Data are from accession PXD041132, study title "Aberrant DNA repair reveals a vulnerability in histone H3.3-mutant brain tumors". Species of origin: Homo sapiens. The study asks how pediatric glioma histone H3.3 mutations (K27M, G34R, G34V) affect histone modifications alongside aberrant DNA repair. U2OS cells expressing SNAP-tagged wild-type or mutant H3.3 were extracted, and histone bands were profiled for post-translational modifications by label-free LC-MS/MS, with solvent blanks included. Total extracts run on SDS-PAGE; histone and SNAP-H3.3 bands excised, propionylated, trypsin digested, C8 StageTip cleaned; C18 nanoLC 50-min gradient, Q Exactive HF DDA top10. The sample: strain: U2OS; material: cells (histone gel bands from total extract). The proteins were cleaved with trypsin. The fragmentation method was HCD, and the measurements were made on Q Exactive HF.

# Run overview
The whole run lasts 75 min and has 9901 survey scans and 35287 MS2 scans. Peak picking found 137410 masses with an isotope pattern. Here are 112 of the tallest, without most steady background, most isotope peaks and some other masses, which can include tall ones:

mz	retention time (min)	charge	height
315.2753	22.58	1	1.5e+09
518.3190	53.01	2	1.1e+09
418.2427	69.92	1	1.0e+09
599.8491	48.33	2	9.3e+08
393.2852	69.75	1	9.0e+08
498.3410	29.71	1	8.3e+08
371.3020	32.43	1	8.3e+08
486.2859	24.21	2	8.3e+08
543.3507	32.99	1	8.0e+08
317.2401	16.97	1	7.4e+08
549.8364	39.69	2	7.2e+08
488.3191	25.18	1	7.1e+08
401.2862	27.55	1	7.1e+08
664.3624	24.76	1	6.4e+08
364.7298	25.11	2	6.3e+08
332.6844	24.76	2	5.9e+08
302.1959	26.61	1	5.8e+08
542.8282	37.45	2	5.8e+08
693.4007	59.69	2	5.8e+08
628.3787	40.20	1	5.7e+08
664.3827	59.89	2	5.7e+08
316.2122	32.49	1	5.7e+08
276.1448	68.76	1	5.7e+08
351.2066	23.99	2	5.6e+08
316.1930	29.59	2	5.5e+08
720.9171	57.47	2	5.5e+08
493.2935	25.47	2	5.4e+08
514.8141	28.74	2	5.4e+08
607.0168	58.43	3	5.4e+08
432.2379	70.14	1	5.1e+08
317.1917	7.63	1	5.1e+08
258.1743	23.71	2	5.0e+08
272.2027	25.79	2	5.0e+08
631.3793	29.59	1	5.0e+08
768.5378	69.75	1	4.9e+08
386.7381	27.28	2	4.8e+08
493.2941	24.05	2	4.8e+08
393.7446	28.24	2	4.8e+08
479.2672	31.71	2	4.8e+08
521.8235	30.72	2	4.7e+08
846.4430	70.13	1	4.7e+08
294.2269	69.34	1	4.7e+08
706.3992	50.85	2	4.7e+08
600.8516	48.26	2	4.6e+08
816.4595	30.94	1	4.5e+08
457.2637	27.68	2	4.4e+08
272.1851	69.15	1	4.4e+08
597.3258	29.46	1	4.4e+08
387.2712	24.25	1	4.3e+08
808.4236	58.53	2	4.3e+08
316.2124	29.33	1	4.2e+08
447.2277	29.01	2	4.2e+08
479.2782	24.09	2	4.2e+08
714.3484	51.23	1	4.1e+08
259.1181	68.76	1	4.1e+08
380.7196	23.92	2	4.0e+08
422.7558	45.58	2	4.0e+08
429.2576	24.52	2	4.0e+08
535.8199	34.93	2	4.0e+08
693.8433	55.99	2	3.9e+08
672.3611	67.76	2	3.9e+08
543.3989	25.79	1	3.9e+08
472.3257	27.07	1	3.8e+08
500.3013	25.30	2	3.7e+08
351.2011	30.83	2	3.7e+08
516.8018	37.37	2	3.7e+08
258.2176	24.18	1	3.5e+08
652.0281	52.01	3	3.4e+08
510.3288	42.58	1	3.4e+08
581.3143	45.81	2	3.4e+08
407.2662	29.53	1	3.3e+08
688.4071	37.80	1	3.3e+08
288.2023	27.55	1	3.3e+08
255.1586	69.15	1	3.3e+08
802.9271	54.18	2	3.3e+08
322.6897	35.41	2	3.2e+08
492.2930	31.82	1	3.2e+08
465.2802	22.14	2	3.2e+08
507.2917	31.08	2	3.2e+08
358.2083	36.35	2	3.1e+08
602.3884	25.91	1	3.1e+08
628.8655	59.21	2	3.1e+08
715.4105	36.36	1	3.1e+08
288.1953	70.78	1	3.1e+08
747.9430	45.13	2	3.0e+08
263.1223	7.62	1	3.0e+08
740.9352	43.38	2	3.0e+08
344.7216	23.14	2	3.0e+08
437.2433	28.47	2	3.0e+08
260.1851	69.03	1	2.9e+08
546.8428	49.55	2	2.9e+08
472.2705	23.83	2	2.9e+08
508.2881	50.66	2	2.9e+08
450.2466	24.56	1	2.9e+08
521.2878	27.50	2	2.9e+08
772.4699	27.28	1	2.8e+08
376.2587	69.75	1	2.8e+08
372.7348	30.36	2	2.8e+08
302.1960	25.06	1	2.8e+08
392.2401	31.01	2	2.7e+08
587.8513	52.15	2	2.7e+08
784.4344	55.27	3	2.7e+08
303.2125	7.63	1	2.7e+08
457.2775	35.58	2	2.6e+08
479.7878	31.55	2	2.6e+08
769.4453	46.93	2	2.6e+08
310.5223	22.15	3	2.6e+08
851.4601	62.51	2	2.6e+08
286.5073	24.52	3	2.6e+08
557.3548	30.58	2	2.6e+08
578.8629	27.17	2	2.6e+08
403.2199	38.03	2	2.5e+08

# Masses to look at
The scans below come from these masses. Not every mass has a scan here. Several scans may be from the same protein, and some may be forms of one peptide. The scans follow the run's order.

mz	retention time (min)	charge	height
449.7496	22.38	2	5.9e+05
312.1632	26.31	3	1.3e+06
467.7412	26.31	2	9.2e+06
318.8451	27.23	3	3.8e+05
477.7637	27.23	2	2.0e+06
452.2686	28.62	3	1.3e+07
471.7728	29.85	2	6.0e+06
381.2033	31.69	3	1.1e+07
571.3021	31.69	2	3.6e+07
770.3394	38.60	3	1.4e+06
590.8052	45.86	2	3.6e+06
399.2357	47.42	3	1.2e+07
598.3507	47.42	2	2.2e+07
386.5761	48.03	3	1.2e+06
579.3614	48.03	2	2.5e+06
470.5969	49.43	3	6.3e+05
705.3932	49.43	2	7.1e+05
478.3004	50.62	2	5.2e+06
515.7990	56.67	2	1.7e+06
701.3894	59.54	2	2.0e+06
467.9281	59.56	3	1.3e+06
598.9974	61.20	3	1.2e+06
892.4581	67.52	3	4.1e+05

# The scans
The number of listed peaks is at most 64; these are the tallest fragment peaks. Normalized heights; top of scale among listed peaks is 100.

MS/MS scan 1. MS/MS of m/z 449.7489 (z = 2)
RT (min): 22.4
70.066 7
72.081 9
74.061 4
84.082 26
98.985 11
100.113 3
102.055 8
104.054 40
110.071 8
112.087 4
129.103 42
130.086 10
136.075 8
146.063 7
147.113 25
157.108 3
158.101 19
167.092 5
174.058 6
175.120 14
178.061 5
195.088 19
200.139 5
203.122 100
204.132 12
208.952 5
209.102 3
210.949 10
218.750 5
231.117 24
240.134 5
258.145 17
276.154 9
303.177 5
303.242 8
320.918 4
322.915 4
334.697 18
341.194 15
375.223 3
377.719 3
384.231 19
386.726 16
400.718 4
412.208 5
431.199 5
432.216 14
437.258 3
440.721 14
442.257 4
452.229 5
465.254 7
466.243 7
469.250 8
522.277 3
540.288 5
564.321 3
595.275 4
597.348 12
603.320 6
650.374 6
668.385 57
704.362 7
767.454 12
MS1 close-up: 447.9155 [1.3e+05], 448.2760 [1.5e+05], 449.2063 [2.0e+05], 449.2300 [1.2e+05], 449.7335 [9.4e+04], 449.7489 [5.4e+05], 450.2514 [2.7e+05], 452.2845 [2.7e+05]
Ions assigned:
72.081 imm V
84.082 imm K-NH3
104.054 imm M
110.071 imm H
129.103 y1-H2O
130.086 y1-NH3
147.113 y1
167.092 internal-HG-CO
195.088 internal-HG
200.139 internal-AK
203.122 a2
204.132 y2
231.117 b2
334.697 y6++
341.194 y3
384.231 y7++
452.229 y4-NH3
469.250 y4
597.348 y5
668.385 y6
767.454 y7
Putative peptide: MVAKQHGK
Confidence in the match: high
Not ruled out: none in contention
From: Thioredoxin, mitochondrial (TXN2, Q99757)

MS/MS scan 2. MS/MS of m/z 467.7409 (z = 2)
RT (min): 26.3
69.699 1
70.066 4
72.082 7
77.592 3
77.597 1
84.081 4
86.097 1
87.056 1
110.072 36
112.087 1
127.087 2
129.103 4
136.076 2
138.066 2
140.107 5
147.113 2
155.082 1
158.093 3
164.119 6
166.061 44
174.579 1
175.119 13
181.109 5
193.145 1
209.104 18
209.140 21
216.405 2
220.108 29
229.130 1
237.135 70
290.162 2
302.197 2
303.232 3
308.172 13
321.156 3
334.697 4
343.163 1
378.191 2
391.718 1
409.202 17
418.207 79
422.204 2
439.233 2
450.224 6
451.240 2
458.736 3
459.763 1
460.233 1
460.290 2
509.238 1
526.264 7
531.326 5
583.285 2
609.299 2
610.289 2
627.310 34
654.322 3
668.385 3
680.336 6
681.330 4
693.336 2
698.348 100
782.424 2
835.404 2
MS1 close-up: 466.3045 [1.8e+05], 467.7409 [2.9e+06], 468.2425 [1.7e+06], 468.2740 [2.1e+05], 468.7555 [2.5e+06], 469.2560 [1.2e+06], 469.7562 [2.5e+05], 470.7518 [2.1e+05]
Ions assigned:
72.082 imm V
110.072 imm H
112.087 imm R-NH3
136.076 imm Y
158.093 y1-NH3
175.119 y1
181.109 internal-HA-CO
209.104 internal-HA
209.140 a2
237.135 b2
290.162 b3-H2O
308.172 b3
321.156 y2-NH3
409.202 y7-H2O++
418.207 y7++
422.204 y3-NH3
439.233 y3
458.736 parent-H2O++
509.238 y4-NH3
526.264 y4
609.299 y5-H2O
610.289 y5-NH3
627.310 y5
680.336 y6-H2O
698.348 y6
835.404 y7
Putative peptide: VHATSTYR
Confidence in the match: high
Not ruled out: none in contention
From: Polyadenylate-binding protein-interacting protein 1 (PAIP1, Q9H074)

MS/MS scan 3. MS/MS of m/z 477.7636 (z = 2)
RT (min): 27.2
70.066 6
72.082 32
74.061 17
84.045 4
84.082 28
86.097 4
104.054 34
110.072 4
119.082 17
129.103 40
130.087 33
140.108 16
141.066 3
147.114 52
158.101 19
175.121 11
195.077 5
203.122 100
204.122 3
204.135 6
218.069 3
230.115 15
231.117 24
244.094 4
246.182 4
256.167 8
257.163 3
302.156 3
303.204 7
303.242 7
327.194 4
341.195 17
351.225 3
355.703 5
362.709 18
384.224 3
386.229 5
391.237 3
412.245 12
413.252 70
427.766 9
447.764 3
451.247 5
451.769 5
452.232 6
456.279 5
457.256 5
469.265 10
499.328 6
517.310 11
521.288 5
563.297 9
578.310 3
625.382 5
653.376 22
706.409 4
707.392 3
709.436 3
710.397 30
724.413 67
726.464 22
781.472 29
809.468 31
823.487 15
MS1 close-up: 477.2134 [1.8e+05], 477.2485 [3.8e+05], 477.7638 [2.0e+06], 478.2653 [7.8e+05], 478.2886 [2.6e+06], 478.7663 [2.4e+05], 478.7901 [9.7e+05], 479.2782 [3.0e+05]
Against scan 1, this peptide measures about 56.03 Da heavier. The peaks in common include scan 1's b2, y1, y2 and y3. Moved by the same mass, divided by the ion's charge: that scan's y5 to 653.376, y6 to 724.413, y6++ to 362.709, y7 to 823.487, y7++ to 412.245.
Ions assigned:
72.082 imm V
84.045 imm Q-NH3
84.082 imm K-NH3
104.054 imm M
110.072 imm H
129.103 y1-H2O
130.087 y1-NH3
147.114 y1
203.122 a2
204.135 y2
231.117 b2
256.167 internal-AK(prop)
302.156 b3
327.194 y5++
341.195 y3
362.709 y6++
384.224 internal-AK(prop)Q
412.245 y7++
452.232 y4-NH3
521.288 internal-AK(prop)QH
653.376 y5
707.392 y6-NH3
724.413 y6
823.487 y7
Putative peptide: MVAK(prop)QHGK
Confidence in the match: fairly high
Not ruled out: none in contention
From: Thioredoxin, mitochondrial (TXN2, Q99757)

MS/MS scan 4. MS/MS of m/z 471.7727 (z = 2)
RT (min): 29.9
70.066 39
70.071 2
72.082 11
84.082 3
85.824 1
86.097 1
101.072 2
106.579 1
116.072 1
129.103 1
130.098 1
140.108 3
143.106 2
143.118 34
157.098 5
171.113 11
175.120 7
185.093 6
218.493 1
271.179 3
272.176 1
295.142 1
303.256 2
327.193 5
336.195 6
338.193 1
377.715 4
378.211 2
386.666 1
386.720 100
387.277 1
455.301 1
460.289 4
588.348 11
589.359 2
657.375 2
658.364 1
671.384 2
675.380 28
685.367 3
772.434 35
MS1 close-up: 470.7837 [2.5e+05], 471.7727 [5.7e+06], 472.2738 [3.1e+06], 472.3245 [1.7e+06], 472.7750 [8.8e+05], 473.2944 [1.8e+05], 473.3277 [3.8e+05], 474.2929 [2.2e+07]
Ions assigned:
70.066 imm P
72.082 imm V
101.072 imm Q
143.118 a2
157.098 internal-PS-CO
171.113 b2
185.093 internal-PS
338.193 y5++
377.715 y6-H2O++
378.211 y6-NH3++
386.720 y6++
460.289 y3
588.348 y4
657.375 y5-H2O
675.380 y5
772.434 y6
Putative peptide: AVPSQK(prop)RT
Confidence in the match: fairly high
Not ruled out: none in contention
From: Protein S100-A11 (S100A11, P31949)

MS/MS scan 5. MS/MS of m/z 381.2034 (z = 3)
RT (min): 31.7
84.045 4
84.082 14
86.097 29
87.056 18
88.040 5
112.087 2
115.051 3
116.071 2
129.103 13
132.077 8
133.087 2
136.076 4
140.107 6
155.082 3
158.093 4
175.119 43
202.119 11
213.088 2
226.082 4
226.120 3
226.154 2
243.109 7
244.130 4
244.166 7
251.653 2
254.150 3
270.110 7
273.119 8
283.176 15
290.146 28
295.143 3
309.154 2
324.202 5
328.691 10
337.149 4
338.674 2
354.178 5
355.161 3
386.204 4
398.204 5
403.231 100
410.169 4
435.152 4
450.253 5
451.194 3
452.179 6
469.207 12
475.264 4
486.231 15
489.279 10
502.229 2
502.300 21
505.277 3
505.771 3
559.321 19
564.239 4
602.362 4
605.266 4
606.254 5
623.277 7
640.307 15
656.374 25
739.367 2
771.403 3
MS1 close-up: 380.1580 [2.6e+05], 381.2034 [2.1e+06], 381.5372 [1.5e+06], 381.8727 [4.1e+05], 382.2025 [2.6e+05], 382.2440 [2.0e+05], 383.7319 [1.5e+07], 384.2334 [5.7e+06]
Ions assigned:
84.045 imm Q-NH3
84.082 imm K-NH3
86.097 imm L/I
87.056 a1
88.040 imm D
112.087 imm R-NH3
155.082 internal-PG
158.093 y1-NH3
175.119 y1
202.119 y3++
213.088 internal-DP
226.082 b2-NH3
243.109 b2
244.130 internal-KD
251.653 y4++
254.150 internal-PGV
270.110 internal-DPG
273.119 y2-NH3
290.146 y2
328.691 y6++
354.178 b3-NH3
386.204 y7++
398.204 internal-KDPG
403.231 y3
450.253 y8++
469.207 b4-NH3
486.231 b4
502.300 y4
505.277 y9-H2O++
505.771 y9-NH3++
559.321 y5
623.277 b6-NH3
640.307 b6
656.374 y6
771.403 y7
Putative peptide: NQKDPGVLDR
Confidence in the match: high
Not ruled out: none in contention
From: Protein S100-A11 (S100A11, P31949)

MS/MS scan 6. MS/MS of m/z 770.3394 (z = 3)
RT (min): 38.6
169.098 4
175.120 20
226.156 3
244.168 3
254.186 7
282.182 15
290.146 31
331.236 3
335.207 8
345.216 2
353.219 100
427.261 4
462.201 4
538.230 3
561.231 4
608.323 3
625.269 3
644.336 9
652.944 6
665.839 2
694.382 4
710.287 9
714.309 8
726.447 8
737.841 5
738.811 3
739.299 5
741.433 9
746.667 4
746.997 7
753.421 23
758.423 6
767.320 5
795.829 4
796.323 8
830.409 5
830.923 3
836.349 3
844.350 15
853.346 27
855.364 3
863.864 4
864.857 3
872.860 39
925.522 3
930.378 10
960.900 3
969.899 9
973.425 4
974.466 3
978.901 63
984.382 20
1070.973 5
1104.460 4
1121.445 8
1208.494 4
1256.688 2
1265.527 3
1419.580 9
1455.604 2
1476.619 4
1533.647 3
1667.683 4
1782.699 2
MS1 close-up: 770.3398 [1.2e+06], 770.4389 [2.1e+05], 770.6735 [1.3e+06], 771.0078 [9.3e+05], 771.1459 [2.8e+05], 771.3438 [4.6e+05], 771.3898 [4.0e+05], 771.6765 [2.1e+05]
Ions assigned:
169.098 b2
175.120 y1
254.186 internal-PK(prop)-CO
282.182 internal-PK(prop)
290.146 y2
335.207 b3-H2O
353.219 b3
462.201 y4
561.231 y10++
625.269 y5
710.287 y14++
714.309 y22+++
738.811 y15++
739.299 y6
746.667 y23+++
746.997 y23+++ isotope
767.320 y16++
795.829 y17++
796.323 y7
844.350 y18++
853.346 y8
863.864 y19-H2O++
872.860 y19++
930.378 y20++
969.899 y21-H2O++
978.901 y21++
984.382 y9
1070.973 y22++
1121.445 y10
1208.494 y11
1419.580 y14
1476.619 y15
Putative peptide: APK(prop)PDGPGGGPGGSHMGGNYGDDR
Confidence in the match: fairly high
Not ruled out: none in contention
From: RNA-binding protein FUS (FUS, P35637)

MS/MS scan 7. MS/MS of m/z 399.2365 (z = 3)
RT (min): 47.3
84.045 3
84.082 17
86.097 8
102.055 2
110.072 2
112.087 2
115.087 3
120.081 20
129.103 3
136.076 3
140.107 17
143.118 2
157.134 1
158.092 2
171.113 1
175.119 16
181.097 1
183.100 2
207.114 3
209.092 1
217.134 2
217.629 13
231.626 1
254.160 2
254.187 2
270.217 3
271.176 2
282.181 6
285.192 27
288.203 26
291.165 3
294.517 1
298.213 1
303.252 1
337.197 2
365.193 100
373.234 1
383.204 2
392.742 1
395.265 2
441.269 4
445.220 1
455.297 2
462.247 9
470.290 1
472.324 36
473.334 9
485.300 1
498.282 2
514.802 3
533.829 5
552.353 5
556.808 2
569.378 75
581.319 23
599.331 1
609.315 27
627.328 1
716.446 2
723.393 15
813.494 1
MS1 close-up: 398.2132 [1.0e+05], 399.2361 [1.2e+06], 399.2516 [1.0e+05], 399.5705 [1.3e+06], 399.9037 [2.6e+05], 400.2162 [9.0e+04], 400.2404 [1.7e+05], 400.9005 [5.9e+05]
Ions assigned:
84.045 imm E-H2O
86.097 imm L/I
102.055 a1
112.087 imm R-NH3
120.081 imm F
158.092 y1-NH3
175.119 y1
183.100 b3-H2O++
209.092 b2-H2O
231.626 b4-H2O++
254.160 internal-PR
254.187 internal-PK(prop)-CO
270.217 internal-K(prop)L-CO
271.176 y2-NH3
282.181 internal-PK(prop)
285.192 y4++
288.203 y2
298.213 internal-K(prop)L
365.193 b3-H2O
383.204 b3
395.265 internal-PK(prop)L
455.297 y3-NH3
462.247 b4-H2O
472.324 y3
485.300 y7++
498.282 internal-PRPF
533.829 y8++
552.353 y4-NH3
569.378 y4
599.331 a5
609.315 b5-H2O
627.328 b5
716.446 y5
813.494 y6
Putative peptide: EPRPFPK(prop)LR
Confidence in the match: fairly high
Not ruled out: none in contention
From: Thymidylate synthase (TYMS, P04818)

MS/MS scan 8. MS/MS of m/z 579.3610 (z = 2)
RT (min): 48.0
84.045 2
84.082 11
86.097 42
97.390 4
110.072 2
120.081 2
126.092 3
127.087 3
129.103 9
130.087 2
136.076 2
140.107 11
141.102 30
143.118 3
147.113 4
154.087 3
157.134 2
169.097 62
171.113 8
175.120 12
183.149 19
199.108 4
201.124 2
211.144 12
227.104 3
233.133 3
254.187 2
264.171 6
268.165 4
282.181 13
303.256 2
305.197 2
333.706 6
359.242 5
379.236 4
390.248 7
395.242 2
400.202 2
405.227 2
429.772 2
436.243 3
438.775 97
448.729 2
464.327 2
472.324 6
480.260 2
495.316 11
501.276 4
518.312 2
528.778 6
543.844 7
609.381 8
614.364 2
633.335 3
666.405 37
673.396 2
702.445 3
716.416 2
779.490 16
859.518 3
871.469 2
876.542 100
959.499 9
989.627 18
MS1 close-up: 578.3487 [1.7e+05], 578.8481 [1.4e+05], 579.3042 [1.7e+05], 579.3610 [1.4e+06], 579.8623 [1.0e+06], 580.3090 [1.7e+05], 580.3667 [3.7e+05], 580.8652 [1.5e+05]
Ions assigned:
86.097 imm L/I
110.072 imm H
141.102 a2
143.118 internal-LG-CO
169.097 b2
171.113 internal-LG
175.120 y1
183.149 internal-PL-CO
211.144 internal-PL
254.187 a3
264.171 b3-H2O
268.165 internal-PLG
282.181 b3
333.706 y5++
359.242 y2
379.236 b4
390.248 y6++
405.227 internal-PLGH
438.775 y7++
472.324 y3
495.316 y8++
518.312 internal-PLGHI
543.844 y9++
609.381 y4
666.405 y5
779.490 y6
859.518 y7-NH3
876.542 y7
989.627 y8
Putative peptide: APLPLGHIK(prop)R
Confidence in the match: fairly high
Not ruled out: none in contention
From: Leukotriene A-4 hydrolase (LTA4H, P09960)

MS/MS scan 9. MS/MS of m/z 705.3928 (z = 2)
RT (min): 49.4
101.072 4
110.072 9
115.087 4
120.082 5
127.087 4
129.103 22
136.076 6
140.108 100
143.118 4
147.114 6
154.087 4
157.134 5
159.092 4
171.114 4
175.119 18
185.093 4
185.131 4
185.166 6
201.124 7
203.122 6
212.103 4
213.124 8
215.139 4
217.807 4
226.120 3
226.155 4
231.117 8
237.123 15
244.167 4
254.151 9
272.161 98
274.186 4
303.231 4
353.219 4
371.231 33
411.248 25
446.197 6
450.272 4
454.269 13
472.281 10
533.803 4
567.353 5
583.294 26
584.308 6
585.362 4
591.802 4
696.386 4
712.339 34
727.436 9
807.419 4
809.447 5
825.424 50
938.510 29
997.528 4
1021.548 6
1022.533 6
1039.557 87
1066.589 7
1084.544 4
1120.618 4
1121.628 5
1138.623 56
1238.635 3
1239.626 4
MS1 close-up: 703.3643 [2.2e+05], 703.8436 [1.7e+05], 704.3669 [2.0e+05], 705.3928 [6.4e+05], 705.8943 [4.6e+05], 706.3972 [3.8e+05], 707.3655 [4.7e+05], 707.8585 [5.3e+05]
Ions assigned:
110.072 imm H
175.119 y1
201.124 internal-VT
215.139 internal-TL
244.167 a2
254.151 b2-H2O
272.161 b2
274.186 y2
353.219 b3-H2O
371.231 b3
411.248 y3
454.269 b4-H2O
472.281 b4
567.353 b5-H2O
583.294 y5
585.362 b5
696.386 parent-H2O++
712.339 y6
807.419 y7-H2O
825.424 y7
938.510 y8
1021.548 y9-H2O
1022.533 y9-NH3
1039.557 y9
1120.618 y10-H2O
1121.628 y10-H2O isotope
1138.623 y10
Putative peptide: SK(prop)VTLLEGDHVR
Confidence in the match: fairly high
Not ruled out: none in contention
From: Cold shock domain-containing protein E1 (CSDE1, O75534)

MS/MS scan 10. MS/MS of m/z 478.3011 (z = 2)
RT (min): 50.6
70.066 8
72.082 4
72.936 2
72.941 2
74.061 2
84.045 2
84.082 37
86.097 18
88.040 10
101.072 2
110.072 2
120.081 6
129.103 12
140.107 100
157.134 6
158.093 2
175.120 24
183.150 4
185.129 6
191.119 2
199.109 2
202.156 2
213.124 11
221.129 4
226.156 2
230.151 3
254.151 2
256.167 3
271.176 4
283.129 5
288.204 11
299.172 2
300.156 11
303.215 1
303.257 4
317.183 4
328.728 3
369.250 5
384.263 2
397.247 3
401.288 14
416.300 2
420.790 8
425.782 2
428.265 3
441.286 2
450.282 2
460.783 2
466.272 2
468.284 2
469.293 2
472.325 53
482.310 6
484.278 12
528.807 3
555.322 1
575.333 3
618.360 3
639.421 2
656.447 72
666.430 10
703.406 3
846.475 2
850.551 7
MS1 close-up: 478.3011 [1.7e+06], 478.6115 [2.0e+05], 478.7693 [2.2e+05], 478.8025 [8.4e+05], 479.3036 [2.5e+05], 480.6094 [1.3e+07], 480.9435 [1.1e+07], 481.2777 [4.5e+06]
Ions assigned:
86.097 imm L/I
88.040 a1
157.134 internal-AL-CO
158.093 y1-NH3
175.120 y1
185.129 internal-AL
256.167 internal-K(prop)A
271.176 y2-NH3
283.129 b2-NH3
288.204 y2
300.156 b2
328.728 y5++
369.250 internal-K(prop)K(prop)
384.263 y3-NH3
401.288 y3
420.790 y6++
466.272 b3-H2O
469.293 parent-H2O++
472.325 y4
484.278 b3
639.421 y5-NH3
656.447 y5
Putative peptide: DK(prop)K(prop)ALLR
Confidence in the match: fairly high
Not ruled out: DK(prop)K(prop)ALIR [very low]
I/L variants: identical fragment masses.
From: Transcription initiation factor IIE subunit beta (GTF2E2, P29084) (or a close relative)

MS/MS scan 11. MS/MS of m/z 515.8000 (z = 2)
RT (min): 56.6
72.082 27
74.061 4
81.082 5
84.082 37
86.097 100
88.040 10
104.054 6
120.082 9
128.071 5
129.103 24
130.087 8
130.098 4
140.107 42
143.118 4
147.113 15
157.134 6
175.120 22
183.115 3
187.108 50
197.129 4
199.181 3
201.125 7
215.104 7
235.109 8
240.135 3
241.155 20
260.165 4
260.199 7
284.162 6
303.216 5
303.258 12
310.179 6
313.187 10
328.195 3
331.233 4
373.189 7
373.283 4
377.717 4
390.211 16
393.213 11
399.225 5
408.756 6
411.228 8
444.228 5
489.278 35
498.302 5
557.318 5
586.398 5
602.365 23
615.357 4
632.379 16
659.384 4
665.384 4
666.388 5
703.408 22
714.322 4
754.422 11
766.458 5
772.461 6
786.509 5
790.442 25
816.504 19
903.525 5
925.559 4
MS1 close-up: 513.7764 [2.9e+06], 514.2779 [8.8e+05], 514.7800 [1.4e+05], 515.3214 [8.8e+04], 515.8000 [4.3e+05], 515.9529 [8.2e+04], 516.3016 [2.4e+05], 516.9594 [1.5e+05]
Ions assigned:
72.082 imm V
84.082 imm K-NH3
86.097 imm L/I
88.040 a1
104.054 imm M
129.103 y1-H2O
130.087 y1-NH3
147.113 y1
187.108 a2
215.104 b2
260.199 y2
373.283 y3
399.225 b3
408.756 y6++
444.228 internal-K(prop)QM
557.318 internal-K(prop)QML
615.357 y5-NH3
632.379 y5
816.504 y6
Putative peptide: DVK(prop)QMLLK
Confidence in the match: medium
Not ruled out: none in contention
From: Polyadenylate-binding protein-interacting protein 1 (PAIP1, Q9H074), if the peptide is right

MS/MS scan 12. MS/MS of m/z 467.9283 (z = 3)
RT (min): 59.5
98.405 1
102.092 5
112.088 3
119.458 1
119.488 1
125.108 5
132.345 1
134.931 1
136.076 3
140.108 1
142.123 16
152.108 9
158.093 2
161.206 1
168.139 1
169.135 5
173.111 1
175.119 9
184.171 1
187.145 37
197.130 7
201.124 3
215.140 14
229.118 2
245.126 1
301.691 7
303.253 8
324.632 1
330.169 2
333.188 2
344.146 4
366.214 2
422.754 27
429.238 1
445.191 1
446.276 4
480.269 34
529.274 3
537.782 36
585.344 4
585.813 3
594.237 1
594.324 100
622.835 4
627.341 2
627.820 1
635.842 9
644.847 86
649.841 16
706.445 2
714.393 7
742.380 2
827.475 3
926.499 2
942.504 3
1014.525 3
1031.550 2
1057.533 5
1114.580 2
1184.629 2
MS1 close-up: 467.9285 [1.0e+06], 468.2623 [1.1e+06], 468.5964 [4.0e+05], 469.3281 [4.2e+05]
Ions assigned:
112.088 imm R-NH3
158.093 y1-NH3
175.119 y1
187.145 a2
197.130 b2-H2O
201.124 internal-LD-CO
215.140 b2
229.118 internal-LD
245.126 y2-NH3
301.691 y5++
330.169 internal-TLD
333.188 y3
344.146 internal-LDD
366.214 y6++
422.754 y7++
445.191 internal-TLDD
446.276 y4
480.269 y8++
529.274 y9-NH3++
537.782 y9++
585.344 y5-NH3
585.813 y10-NH3++
594.324 y10++
635.842 y11-H2O++
644.847 y11++
714.393 y6-NH3
827.475 y7-NH3
942.504 y8-NH3
1057.533 y9-NH3
Putative peptide: LTLDDIERLASR
Confidence in the match: high
Not ruled out: none in contention
From: Ubiquitin-like protein 4A (UBL4A, P11441)

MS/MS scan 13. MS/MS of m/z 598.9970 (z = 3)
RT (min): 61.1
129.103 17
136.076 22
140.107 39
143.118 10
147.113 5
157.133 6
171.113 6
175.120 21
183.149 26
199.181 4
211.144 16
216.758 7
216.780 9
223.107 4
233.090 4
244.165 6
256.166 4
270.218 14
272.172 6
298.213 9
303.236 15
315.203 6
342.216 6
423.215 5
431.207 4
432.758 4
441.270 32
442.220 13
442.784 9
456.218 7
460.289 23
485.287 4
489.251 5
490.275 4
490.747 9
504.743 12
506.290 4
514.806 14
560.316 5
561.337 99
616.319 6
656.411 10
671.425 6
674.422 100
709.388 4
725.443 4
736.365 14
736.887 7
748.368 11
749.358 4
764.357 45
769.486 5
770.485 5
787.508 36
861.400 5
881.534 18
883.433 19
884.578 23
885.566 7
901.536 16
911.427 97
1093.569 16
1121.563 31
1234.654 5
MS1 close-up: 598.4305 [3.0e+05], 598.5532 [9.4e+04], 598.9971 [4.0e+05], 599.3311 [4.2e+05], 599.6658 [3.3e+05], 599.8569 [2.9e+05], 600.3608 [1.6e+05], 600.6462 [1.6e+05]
Ions assigned:
136.076 imm Y
175.120 y1
183.149 internal-PL-CO
211.144 internal-PL
223.107 a2
233.090 b2-H2O
342.216 y2-NH3
442.784 y7++
456.218 b7++
460.289 y3
504.743 b8++
561.337 y4
656.411 y5-H2O
674.422 y5
736.365 a6
764.357 b6
769.486 y6-H2O
770.485 y6-NH3
787.508 y6
883.433 a7
911.427 b7
1093.569 a9
1121.563 b9
1234.654 b10
Putative peptide: YSLRDEFPLLTTK(prop)R
Confidence in the match: fairly high
Not ruled out: none in contention
From: Thymidylate synthase (TYMS, P04818)

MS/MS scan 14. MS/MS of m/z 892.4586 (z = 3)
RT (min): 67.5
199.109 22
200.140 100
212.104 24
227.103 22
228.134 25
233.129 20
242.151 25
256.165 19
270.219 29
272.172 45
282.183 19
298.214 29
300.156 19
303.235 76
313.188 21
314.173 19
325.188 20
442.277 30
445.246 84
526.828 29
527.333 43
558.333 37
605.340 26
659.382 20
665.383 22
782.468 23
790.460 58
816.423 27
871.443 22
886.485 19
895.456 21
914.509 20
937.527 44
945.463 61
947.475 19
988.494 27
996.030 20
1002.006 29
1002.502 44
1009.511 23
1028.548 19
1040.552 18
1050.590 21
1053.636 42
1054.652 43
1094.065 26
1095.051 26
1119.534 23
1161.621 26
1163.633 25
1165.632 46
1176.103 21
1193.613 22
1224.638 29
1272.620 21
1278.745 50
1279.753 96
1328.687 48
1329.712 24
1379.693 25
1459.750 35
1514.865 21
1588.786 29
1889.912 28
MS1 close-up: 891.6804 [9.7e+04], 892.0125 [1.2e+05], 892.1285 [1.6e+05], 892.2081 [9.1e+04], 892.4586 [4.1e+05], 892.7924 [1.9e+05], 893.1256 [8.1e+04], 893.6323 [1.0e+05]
Ions assigned:
200.140 a2
228.134 b2
325.188 b3
442.277 y4
445.246 internal-PYK(prop)
558.333 internal-LPYK(prop)
605.340 y5
659.382 internal-PYK(prop)IT
790.460 y7
937.527 y8
945.463 y16++
1002.006 y17++
1002.502 y17++ isotope
1094.065 y18++
1165.632 y10
1328.687 y11
1459.750 y12
1588.786 y13
1889.912 y16
Putative peptide: NLPYK(prop)ITAEEMYDIFGKYGPIR selected as M+1
Confidence in the match: fairly high
Not ruled out: none in contention
From: Splicing factor 3B subunit 6 (SF3B6, Q9Y3B4)

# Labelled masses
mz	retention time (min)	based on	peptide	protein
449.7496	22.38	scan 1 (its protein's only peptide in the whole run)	MVAKQHGK	TXN2 (rests on one peptide)
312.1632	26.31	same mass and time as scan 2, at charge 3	VHATSTYR	PAIP1
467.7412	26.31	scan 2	VHATSTYR	PAIP1
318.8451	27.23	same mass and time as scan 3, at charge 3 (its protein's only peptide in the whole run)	MVAK(prop)QHGK	TXN2 (rests on one peptide)
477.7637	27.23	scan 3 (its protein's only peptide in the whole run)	MVAK(prop)QHGK	TXN2 (rests on one peptide)
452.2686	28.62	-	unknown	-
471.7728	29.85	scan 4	AVPSQK(prop)RT	S100A11
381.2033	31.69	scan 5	NQKDPGVLDR	S100A11
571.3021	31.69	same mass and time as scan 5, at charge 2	NQKDPGVLDR	S100A11
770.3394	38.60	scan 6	APK(prop)PDGPGGGPGGSHMGGNYGDDR	FUS
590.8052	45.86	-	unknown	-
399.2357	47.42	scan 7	EPRPFPK(prop)LR	TYMS
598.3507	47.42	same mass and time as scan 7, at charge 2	EPRPFPK(prop)LR	TYMS
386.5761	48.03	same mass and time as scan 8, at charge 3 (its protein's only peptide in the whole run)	APLPLGHIK(prop)R	LTA4H (rests on one peptide)
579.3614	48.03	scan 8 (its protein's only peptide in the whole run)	APLPLGHIK(prop)R	LTA4H (rests on one peptide)
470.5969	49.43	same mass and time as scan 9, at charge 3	SK(prop)VTLLEGDHVR	CSDE1
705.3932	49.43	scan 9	SK(prop)VTLLEGDHVR	CSDE1
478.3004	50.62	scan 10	DK(prop)K(prop)ALLR	GTF2E2 (or a close relative)
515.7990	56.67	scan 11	DVK(prop)QMLLK (uncertain)	PAIP1, if the peptide is right
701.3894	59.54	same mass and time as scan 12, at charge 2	LTLDDIERLASR	UBL4A
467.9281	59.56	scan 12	LTLDDIERLASR	UBL4A
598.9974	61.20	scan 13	YSLRDEFPLLTTK(prop)R	TYMS
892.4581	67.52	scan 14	NLPYK(prop)ITAEEMYDIFGKYGPIR selected as M+1	SF3B6

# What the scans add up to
- Scans 4 and 5: 2 peptides of Protein S100-A11 (S100A11, P31949). These scans cover residues 53-62 and 98-105 of its 105 residues.
- Scans 7 and 13: 2 peptides of Thymidylate synthase (TYMS, P04818). These scans cover residues 65-78 and 272-280 of its 313 residues.